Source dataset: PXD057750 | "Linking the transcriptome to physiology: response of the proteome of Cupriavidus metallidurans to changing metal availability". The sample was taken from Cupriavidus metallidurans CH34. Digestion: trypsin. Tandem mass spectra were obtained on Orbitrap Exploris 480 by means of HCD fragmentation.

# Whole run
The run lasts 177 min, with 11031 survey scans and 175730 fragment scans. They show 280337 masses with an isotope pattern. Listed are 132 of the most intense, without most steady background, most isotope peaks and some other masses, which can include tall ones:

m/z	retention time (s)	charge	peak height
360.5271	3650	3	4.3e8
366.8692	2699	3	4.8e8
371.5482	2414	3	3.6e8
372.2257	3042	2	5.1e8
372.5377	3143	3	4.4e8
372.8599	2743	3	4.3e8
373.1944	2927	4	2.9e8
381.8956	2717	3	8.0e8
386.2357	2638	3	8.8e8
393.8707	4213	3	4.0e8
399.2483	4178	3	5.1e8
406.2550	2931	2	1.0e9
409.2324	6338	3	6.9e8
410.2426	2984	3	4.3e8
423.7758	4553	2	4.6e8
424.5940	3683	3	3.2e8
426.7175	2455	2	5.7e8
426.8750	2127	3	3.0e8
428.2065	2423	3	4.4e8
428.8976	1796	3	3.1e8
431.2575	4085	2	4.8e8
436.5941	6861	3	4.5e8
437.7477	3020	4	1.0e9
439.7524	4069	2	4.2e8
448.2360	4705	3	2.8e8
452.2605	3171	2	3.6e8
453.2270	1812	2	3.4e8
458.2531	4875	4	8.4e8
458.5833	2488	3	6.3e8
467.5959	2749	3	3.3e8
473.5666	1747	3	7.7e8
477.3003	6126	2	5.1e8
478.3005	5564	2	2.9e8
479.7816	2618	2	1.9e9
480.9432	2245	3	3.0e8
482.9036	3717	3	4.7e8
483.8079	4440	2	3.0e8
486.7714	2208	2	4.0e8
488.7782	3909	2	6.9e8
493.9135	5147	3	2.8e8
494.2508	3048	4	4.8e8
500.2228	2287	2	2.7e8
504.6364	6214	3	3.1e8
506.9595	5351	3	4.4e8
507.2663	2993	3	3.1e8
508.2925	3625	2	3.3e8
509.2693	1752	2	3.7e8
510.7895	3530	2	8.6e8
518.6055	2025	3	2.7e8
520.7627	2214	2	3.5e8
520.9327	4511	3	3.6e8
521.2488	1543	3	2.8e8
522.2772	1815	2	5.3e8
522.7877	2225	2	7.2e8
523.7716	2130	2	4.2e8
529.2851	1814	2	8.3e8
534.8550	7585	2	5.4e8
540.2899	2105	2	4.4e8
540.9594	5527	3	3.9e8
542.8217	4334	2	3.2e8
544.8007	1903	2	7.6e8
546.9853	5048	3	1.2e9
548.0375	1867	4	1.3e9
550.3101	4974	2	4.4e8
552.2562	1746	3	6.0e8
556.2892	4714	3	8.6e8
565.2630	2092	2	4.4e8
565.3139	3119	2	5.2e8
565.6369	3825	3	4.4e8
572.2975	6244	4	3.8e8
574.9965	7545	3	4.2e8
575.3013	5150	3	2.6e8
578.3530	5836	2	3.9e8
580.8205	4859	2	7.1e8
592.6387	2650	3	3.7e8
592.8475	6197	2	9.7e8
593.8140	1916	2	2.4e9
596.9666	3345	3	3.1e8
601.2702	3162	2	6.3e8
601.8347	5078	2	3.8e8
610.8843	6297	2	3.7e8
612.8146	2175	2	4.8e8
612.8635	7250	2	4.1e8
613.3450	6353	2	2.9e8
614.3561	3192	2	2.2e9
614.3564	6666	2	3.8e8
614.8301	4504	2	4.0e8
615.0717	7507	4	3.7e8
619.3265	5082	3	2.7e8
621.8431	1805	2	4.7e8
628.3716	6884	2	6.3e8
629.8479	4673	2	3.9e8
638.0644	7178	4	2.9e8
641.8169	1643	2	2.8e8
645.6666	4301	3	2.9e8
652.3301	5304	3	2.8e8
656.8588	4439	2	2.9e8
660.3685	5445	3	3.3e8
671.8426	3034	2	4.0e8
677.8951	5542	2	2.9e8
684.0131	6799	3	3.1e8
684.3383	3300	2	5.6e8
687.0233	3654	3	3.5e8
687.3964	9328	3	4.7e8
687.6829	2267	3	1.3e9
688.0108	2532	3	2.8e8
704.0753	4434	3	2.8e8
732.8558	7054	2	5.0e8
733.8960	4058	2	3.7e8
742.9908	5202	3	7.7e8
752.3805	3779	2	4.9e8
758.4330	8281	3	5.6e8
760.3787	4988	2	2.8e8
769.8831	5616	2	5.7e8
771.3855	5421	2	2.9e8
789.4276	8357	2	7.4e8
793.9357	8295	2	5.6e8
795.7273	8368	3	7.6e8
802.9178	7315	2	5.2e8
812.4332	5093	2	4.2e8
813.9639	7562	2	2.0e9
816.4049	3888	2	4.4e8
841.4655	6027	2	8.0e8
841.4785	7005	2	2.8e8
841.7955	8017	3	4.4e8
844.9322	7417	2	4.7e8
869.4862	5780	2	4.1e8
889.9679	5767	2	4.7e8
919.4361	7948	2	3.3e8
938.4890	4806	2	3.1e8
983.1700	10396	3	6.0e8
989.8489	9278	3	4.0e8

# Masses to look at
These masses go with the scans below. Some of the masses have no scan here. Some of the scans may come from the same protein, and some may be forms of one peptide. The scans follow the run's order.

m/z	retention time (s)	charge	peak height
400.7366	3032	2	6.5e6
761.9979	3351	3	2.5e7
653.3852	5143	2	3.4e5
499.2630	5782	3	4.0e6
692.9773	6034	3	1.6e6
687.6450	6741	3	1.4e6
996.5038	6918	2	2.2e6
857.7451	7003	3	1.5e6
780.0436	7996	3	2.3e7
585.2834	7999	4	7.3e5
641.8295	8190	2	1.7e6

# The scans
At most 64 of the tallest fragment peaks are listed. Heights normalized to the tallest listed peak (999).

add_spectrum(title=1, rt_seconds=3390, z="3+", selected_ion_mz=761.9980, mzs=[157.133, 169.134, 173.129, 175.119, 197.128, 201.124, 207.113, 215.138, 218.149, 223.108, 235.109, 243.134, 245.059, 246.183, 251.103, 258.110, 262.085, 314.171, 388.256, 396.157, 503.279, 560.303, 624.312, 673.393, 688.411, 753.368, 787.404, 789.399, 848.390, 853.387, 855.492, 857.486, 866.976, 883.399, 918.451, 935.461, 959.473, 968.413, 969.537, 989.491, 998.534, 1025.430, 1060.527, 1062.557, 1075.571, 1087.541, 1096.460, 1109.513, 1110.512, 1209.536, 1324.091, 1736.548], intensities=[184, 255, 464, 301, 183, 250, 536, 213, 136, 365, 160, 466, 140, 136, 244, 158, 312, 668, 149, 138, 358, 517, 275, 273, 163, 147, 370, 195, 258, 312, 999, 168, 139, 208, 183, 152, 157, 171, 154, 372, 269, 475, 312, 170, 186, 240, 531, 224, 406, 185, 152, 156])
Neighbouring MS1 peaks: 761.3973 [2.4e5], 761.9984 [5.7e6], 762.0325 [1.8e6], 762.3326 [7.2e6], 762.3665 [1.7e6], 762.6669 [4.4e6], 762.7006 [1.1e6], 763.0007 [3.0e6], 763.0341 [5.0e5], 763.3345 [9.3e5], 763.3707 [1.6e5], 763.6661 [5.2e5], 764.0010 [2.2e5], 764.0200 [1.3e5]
Best candidate: not identified

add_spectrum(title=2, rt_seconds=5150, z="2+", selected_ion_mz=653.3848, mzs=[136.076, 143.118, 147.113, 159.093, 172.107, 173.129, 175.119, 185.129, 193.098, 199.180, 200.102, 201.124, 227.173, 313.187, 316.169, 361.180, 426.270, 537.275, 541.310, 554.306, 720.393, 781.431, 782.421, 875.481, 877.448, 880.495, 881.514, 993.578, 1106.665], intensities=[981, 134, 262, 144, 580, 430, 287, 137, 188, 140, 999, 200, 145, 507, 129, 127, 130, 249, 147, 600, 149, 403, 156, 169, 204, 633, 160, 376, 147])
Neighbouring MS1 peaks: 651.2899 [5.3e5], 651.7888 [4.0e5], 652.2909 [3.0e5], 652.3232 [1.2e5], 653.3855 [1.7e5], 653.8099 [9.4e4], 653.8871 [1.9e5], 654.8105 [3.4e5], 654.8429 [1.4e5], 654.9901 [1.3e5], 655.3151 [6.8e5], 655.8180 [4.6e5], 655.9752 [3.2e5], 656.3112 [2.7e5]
Best candidate: (cam)-AALIVNLPGQPR 70%; alternatively something else 30%
From: Molybdopterin adenylyltransferase (mogA, Q1LK77), if the peptide is right
Identified fragments: 172.107 = a2, 175.119 = y1, 185.129 = AL internal, 199.180 = LI-CO internal, 200.102 = b2, 227.173 = LI internal, 313.187 = b3, 426.270 = b4, 537.275 = y5-NH3, 554.306 = y5, 781.431 = y7, 880.495 = y8, 993.578 = y9, 1106.665 = y10

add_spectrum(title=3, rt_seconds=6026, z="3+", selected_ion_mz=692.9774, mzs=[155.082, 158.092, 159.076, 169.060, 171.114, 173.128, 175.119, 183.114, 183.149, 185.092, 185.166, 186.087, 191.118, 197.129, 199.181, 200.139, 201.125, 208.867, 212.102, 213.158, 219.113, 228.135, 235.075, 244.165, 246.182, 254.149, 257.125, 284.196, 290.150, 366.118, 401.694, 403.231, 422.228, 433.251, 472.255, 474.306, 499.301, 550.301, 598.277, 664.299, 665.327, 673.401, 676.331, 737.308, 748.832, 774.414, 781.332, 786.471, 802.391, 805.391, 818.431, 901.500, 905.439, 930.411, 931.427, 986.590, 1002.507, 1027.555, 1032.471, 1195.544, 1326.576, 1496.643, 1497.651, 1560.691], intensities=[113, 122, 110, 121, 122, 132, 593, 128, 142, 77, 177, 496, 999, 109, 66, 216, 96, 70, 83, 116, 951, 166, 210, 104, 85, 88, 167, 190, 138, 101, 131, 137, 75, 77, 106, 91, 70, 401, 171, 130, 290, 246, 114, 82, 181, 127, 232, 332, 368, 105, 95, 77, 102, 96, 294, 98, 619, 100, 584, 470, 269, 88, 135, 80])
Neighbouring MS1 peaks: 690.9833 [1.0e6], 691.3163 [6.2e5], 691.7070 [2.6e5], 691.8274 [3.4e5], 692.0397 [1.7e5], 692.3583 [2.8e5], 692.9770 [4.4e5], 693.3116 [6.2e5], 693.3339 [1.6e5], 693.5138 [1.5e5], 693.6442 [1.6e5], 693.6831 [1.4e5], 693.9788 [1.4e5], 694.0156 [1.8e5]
Best candidate: FAANLSM(ox)MYTEHDFLDR 95%
From: Hydroxypyruvate isomerase (hyi1, Q1LMA8)
Identified fragments: 158.092 = y1-NH3, 173.128 = LS-CO internal, 175.119 = y1, 183.114 = LS-H2O internal, 186.087 = AN internal, 191.118 = a2, 200.139 = NL-CO internal, 201.125 = LS internal, 219.113 = b2, 228.135 = NL internal, 235.075 = SM(ox) internal, 257.125 = AAN internal, 290.150 = b3, 366.118 = SM(ox)M internal, 401.694 = y6 2+, 403.231 = y3, 550.301 = y4, 598.277 = y9 2+, 665.327 = y5, 737.308 = y11 2+, 802.391 = y6, 931.427 = y7, 1032.471 = y8, 1195.544 = y9, 1326.576 = y10, 1496.643 = y12-CH4SO, 1497.651 = y12-CH4SO iso1

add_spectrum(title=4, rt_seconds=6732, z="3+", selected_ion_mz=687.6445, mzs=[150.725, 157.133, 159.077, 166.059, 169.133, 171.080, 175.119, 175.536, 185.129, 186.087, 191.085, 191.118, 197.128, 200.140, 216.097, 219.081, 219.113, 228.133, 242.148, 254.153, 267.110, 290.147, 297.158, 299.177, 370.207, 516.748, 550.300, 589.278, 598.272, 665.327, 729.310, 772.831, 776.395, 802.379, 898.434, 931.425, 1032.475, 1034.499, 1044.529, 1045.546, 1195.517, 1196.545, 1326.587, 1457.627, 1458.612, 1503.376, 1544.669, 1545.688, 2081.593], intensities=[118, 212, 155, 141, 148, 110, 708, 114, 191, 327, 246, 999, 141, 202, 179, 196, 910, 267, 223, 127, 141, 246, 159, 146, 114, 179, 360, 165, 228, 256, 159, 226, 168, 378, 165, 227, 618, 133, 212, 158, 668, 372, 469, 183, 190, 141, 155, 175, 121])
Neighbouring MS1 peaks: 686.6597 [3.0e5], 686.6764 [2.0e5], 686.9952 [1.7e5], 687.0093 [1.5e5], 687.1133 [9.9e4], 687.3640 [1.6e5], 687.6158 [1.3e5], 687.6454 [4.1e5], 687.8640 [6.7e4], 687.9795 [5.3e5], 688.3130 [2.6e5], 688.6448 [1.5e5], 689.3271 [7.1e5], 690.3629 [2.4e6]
Against scan 3, the neutral mass is about 16.00 Da lighter. The peaks in common include scan 3's y1, y4, y5, y6, y7, y8, y9 2+ and y10. Shifted by that mass, divided by the ion's charge: scan 3's y11 2+ to 729.310.
Best candidate: FAANLSMMYTEHDFLDR 99%
From: Hydroxypyruvate isomerase (hyi1, Q1LMA8)
Identified fragments: 175.119 = y1, 186.087 = AN internal, 191.085 = SM-CO internal, 191.118 = a2, 200.140 = NL-CO internal, 219.081 = SM internal, 219.113 = b2, 228.133 = NL internal, 267.110 = EH internal, 290.147 = b3, 370.207 = AANL internal, 516.748 = y8 2+, 550.300 = y4, 589.278 = y9-H2O 2+, 598.272 = y9 2+, 665.327 = y5, 729.310 = y11 2+, 772.831 = y12 2+, 802.379 = y6, 931.425 = y7, 1032.475 = y8, 1195.517 = y9, 1326.587 = y10, 1457.627 = y11, 1544.669 = y12

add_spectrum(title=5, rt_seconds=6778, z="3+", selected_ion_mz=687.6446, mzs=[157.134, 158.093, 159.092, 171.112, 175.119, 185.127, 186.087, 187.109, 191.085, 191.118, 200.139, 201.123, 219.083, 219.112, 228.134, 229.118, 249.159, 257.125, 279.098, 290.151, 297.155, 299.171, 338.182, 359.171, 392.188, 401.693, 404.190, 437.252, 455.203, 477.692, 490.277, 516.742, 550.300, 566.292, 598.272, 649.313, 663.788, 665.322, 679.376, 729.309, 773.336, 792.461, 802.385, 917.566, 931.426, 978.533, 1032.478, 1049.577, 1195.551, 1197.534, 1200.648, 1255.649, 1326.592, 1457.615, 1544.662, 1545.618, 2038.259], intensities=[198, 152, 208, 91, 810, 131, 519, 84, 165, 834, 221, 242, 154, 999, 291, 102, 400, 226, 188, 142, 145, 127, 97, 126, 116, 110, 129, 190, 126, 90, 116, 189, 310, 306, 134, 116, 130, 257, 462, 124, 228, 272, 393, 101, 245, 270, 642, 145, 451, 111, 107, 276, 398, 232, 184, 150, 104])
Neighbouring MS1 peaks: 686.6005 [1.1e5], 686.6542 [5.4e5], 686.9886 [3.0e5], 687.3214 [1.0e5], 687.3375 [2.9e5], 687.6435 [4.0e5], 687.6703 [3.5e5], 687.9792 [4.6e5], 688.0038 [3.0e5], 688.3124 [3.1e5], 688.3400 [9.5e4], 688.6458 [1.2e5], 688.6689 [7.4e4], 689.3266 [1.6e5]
The same precursor as scan 4. Shared peaks include scan 4's y7, y8, y8 2+, y9 2+, y10, y11, y11 2+ and y12.
Best candidate: FAANLSMMYTEHDFLDR 99%
From: Hydroxypyruvate isomerase (hyi1, Q1LMA8)
Identified fragments: 158.093 = y1-NH3, 175.119 = y1, 186.087 = AN internal, 191.118 = a2, 200.139 = NL-CO internal, 201.123 = LS internal, 219.112 = b2, 228.134 = NL internal, 229.118 = LD internal, 257.125 = AAN internal, 290.151 = b3, 299.171 = ANL internal, 401.693 = y6 2+, 404.190 = b4, 516.742 = y8 2+, 550.300 = y4, 598.272 = y9 2+, 663.788 = y10 2+, 665.322 = y5, 729.309 = y11 2+, 802.385 = y6, 931.426 = y7, 1032.478 = y8, 1195.551 = y9, 1326.592 = y10, 1457.615 = y11, 1544.662 = y12

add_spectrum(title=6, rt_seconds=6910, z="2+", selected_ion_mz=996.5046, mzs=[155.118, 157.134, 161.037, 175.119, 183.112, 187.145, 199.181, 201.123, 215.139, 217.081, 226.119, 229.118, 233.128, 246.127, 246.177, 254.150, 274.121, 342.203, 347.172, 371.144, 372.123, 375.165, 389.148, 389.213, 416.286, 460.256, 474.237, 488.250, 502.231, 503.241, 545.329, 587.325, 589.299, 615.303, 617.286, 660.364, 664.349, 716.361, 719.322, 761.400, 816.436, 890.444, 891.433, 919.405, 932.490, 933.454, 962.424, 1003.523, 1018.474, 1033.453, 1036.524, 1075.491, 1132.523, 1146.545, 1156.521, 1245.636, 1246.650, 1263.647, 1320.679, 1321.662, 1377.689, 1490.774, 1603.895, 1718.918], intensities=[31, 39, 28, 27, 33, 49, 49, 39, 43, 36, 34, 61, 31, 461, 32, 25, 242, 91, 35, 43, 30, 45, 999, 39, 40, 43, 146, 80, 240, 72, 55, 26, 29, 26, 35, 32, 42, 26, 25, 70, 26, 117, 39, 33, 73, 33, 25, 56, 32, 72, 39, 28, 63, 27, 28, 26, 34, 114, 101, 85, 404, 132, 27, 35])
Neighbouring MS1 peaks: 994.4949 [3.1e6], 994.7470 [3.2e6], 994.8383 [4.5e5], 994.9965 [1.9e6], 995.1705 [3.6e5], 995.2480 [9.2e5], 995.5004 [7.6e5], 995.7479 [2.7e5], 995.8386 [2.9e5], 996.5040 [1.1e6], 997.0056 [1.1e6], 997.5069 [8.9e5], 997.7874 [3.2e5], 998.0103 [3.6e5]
Best candidate: C(cam)IDLIGGPYIETDEAVVK 99%
From: Molybdopterin adenylyltransferase (mogA, Q1LK77)
Identified fragments: 201.123 = ID-CO internal, 217.081 = TD internal, 229.118 = ID internal, 246.127 = a2, 246.177 = y2, 274.121 = b2, 342.203 = IDL internal, 375.165 = GGPY internal, 389.148 = b3, 416.286 = y4, 474.237 = a4, 502.231 = b4, 545.329 = y5, 660.364 = y6, 719.322 = PYIETD internal, 761.400 = y7, 890.444 = y8, 1003.523 = y9, 1245.636 = y11-H2O, 1263.647 = y11, 1320.679 = y12, 1377.689 = y13, 1490.774 = y14

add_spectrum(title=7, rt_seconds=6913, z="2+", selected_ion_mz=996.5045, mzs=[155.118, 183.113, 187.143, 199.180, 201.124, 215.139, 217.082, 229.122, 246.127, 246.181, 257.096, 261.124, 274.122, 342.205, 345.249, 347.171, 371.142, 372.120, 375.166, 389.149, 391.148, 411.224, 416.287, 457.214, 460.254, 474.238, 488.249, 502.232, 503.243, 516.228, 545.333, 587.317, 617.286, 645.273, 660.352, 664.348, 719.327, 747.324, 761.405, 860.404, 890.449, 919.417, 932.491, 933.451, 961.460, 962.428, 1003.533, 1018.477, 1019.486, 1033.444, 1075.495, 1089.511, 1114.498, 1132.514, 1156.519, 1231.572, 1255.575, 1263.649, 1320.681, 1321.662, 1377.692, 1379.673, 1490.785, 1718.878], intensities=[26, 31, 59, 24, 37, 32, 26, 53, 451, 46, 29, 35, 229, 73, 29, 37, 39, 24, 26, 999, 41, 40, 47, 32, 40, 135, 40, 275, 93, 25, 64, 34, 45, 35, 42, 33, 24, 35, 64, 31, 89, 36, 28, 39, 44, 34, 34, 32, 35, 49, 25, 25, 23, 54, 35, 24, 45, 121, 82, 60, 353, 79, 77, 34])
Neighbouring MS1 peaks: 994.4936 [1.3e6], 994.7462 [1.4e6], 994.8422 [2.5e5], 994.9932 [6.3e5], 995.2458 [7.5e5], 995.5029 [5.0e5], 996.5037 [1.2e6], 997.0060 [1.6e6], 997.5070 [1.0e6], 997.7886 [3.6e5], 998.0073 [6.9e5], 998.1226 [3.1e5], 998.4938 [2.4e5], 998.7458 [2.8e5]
The same precursor as scan 6 and at about the same time. Recurring here: that scan's y6, y7, y8, y9, y11, y12, y13 and y14.
Best candidate: C(cam)IDLIGGPYIETDEAVVK 99%
From: Molybdopterin adenylyltransferase (mogA, Q1LK77)
Identified fragments: 217.082 = TD internal, 246.127 = a2, 246.181 = y2, 261.124 = PY internal, 274.122 = b2, 342.205 = IDL internal, 345.249 = y3, 371.142 = b3-H2O, 375.166 = GGPY internal, 389.149 = b3, 416.287 = y4, 474.238 = a4, 502.232 = b4, 545.333 = y5, 660.352 = y6, 719.327 = PYIETD internal, 761.405 = y7, 890.449 = y8, 1003.533 = y9, 1263.649 = y11, 1320.681 = y12, 1377.692 = y13, 1490.785 = y14, 1718.878 = y16

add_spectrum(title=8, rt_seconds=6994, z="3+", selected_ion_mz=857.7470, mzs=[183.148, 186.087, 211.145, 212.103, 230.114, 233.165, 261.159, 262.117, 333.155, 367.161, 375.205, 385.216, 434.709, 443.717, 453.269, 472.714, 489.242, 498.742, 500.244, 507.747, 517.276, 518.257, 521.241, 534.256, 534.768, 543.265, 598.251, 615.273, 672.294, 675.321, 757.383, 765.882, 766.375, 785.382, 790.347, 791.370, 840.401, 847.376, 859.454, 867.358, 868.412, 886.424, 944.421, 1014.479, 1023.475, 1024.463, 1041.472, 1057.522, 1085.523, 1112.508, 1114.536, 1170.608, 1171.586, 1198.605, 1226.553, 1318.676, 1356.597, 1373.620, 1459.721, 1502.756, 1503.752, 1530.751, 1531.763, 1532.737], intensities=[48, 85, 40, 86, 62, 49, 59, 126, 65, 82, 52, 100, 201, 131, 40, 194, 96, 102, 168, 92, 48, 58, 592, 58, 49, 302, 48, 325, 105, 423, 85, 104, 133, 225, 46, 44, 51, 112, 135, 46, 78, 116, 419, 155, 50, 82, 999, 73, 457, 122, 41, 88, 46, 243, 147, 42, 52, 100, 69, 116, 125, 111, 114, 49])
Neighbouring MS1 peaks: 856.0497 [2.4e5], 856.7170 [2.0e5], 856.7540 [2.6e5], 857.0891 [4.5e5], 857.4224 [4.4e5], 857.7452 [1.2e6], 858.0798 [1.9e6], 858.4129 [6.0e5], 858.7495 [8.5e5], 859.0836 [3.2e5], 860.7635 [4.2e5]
Best candidate: RLDDN(deam)GLTQALFNAPPGDWGAGER 99%
From: Hydroxypyruvate isomerase (hyi1, Q1LMA8)
Identified fragments: 186.087 = NA internal, 212.103 = TQ-H2O internal, 230.114 = TQ internal, 233.165 = LF-CO internal, 261.159 = LF internal, 262.117 = FN internal, 333.155 = FNA internal, 367.161 = PPGD internal, 375.205 = LFN internal, 385.216 = b3, 434.709 = b8-H2O 2+, 443.717 = b8 2+, 472.714 = y9 2+, 489.242 = y5, 498.742 = b9-H2O 2+, 500.244 = b4, 507.747 = b9 2+, 521.241 = y10 2+, 534.256 = b10-H2O 2+, 543.265 = b10 2+, 598.251 = b5-NH3, 615.273 = b5, 672.294 = b6, 675.321 = y6, 757.383 = a7, 765.882 = b14 2+, 785.382 = b7, 790.347 = y7, 847.376 = y8, 868.412 = b8-H2O, 886.424 = b8, 944.421 = y9, 1014.479 = b9, 1041.472 = y10, 1057.522 = a10, 1085.523 = b10, 1112.508 = y11, 1170.608 = a11, 1198.605 = b11, 1226.553 = y12, 1356.597 = y13-NH3, 1373.620 = y13, 1459.721 = b13, 1502.756 = a14, 1503.752 = a14 iso1, 1530.751 = b14, 1531.763 = b14 iso1

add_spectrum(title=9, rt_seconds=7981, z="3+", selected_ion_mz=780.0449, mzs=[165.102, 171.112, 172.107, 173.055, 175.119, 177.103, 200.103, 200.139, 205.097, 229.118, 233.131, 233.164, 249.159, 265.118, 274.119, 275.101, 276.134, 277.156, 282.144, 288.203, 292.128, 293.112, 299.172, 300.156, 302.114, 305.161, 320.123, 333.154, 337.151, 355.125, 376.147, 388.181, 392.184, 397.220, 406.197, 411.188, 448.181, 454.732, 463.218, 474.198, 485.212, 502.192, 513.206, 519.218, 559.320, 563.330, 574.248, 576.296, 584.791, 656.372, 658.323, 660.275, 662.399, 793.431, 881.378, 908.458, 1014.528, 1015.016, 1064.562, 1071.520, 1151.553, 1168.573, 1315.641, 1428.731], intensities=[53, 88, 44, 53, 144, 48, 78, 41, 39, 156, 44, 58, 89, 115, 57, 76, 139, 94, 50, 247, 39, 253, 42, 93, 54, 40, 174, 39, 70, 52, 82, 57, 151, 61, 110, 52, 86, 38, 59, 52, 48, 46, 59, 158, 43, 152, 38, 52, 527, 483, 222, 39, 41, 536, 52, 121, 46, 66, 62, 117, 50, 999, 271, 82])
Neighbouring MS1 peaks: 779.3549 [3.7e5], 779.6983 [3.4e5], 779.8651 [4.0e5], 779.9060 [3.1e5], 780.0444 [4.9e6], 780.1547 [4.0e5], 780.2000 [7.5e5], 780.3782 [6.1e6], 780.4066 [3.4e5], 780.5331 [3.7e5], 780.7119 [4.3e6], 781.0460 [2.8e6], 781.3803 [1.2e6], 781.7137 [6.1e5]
Best candidate: DGFQAVEYLFPYDHPAAEIR 99%
From: Hydroxypyruvate isomerase (hyi1, Q1LMA8)
Identified fragments: 171.112 = AV internal, 172.107 = QA-CO internal, 173.055 = b2, 175.119 = y1, 177.103 = GF-CO internal, 200.103 = QA internal, 205.097 = GF internal, 229.118 = VE internal, 249.159 = YL-CO internal, 265.118 = EY-CO internal, 275.101 = EY-H2O internal, 276.134 = FQ internal, 277.156 = YL internal, 282.144 = AVE-H2O internal, 288.203 = y2, 292.128 = a3, 293.112 = EY internal, 299.172 = QAV internal, 300.156 = AVE internal, 302.114 = b3-H2O, 320.123 = b3, 333.154 = GFQ internal, 376.147 = PYD internal, 392.184 = VEY internal, 397.220 = y7 2+, 406.197 = EYL internal, 448.181 = b4, 454.732 = y8 2+, 463.218 = AVEY internal, 502.192 = b5-NH3, 513.206 = PYDH internal, 519.218 = b5, 559.320 = y5, 584.791 = y10 2+, 656.372 = y6, 658.323 = y11 2+, 793.431 = y7, 908.458 = y8, 1071.520 = y9, 1151.553 = y10-NH3, 1168.573 = y10, 1315.641 = y11, 1428.731 = y12

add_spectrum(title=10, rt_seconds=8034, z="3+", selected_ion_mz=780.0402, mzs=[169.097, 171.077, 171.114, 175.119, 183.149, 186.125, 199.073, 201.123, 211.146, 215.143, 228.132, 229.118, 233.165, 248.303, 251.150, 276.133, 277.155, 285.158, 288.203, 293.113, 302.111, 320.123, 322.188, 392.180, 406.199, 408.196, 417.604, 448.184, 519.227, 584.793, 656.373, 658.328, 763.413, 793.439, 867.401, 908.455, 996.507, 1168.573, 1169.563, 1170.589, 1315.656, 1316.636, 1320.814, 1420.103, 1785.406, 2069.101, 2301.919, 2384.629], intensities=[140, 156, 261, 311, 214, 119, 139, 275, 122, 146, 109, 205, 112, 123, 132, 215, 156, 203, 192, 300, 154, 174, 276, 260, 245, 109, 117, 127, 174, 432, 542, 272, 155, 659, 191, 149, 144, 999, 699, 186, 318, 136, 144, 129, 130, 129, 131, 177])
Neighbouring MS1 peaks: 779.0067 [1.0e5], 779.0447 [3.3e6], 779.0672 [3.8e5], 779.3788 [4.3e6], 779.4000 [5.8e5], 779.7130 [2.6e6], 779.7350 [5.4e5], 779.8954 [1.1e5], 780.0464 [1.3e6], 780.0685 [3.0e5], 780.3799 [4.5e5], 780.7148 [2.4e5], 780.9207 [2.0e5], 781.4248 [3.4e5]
Same precursor as scan 9. Shared peaks include that scan's y2, y6, y7, y8, y10, y10 2+, y11 and y11 2+.
Best candidate: DGFQAVEYLFPYDHPAAEIR 99%
From: Hydroxypyruvate isomerase (hyi1, Q1LMA8)
Identified fragments: 169.097 = PA internal, 171.114 = AV internal, 175.119 = y1, 201.123 = VE-CO internal, 229.118 = VE internal, 276.133 = FQ internal, 277.155 = YL internal, 288.203 = y2, 293.113 = EY internal, 302.111 = b3-H2O, 320.123 = b3, 392.180 = VEY internal, 406.199 = EYL internal, 408.196 = FPY internal, 448.184 = b4, 519.227 = b5, 584.793 = y10 2+, 656.373 = y6, 658.328 = y11 2+, 793.439 = y7, 908.455 = y8, 1168.573 = y10, 1169.563 = parent 2+, 1315.656 = y11

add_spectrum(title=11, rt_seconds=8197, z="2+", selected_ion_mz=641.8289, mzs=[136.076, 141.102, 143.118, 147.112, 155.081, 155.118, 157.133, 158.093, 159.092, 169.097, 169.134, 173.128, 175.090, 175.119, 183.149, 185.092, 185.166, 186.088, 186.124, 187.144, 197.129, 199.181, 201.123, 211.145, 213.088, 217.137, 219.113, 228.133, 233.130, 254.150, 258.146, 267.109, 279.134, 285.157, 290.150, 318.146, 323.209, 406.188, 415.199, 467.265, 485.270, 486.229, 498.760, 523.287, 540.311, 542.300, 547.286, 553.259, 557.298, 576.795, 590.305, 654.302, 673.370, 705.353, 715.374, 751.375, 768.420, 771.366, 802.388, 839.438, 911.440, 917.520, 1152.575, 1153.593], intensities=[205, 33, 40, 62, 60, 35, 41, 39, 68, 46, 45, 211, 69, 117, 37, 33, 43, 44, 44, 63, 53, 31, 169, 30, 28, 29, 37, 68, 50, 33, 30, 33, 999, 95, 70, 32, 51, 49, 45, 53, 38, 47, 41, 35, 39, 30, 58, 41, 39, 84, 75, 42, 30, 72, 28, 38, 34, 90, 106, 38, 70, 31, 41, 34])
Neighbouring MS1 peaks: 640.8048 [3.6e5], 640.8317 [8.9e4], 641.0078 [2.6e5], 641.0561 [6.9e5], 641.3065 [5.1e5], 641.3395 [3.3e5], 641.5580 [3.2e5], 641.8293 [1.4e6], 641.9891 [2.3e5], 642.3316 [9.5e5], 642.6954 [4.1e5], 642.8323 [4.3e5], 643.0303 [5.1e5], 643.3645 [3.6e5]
Best candidate: SIVQGVFAAMPY 25%; alternatively something else 75%
From: Molybdopterin adenylyltransferase (mogA, Q1LK77), if the peptide is right
Identified fragments: 136.076 = Imm-Y, 173.128 = a2, 201.123 = b2, 279.134 = y2, 285.157 = VQG internal, 290.150 = FAA internal, 467.265 = b5-H2O, 485.270 = b5

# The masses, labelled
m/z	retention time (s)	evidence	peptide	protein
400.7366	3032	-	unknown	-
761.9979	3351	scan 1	unknown	-
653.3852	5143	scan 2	(cam)-AALIVNLPGQPR (uncertain)	mogA, if the peptide is right
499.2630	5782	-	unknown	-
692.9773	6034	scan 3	FAANLSM(ox)MYTEHDFLDR	hyi1
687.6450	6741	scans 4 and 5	FAANLSMMYTEHDFLDR	hyi1
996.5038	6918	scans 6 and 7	C(cam)IDLIGGPYIETDEAVVK	mogA
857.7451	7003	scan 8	RLDDN(deam)GLTQALFNAPPGDWGAGER	hyi1
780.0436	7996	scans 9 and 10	DGFQAVEYLFPYDHPAAEIR	hyi1
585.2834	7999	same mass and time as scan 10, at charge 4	DGFQAVEYLFPYDHPAAEIR	hyi1
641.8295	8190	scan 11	SIVQGVFAAMPY (only a guess)	mogA, if the peptide is right

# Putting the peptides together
- Scans 3, 4, 5, 8, 9 and 10: 3 peptides of Hydroxypyruvate isomerase (hyi1, Q1LMA8). These scans cover residues 4-20, 27-46 and 48-71 of its 260 residues.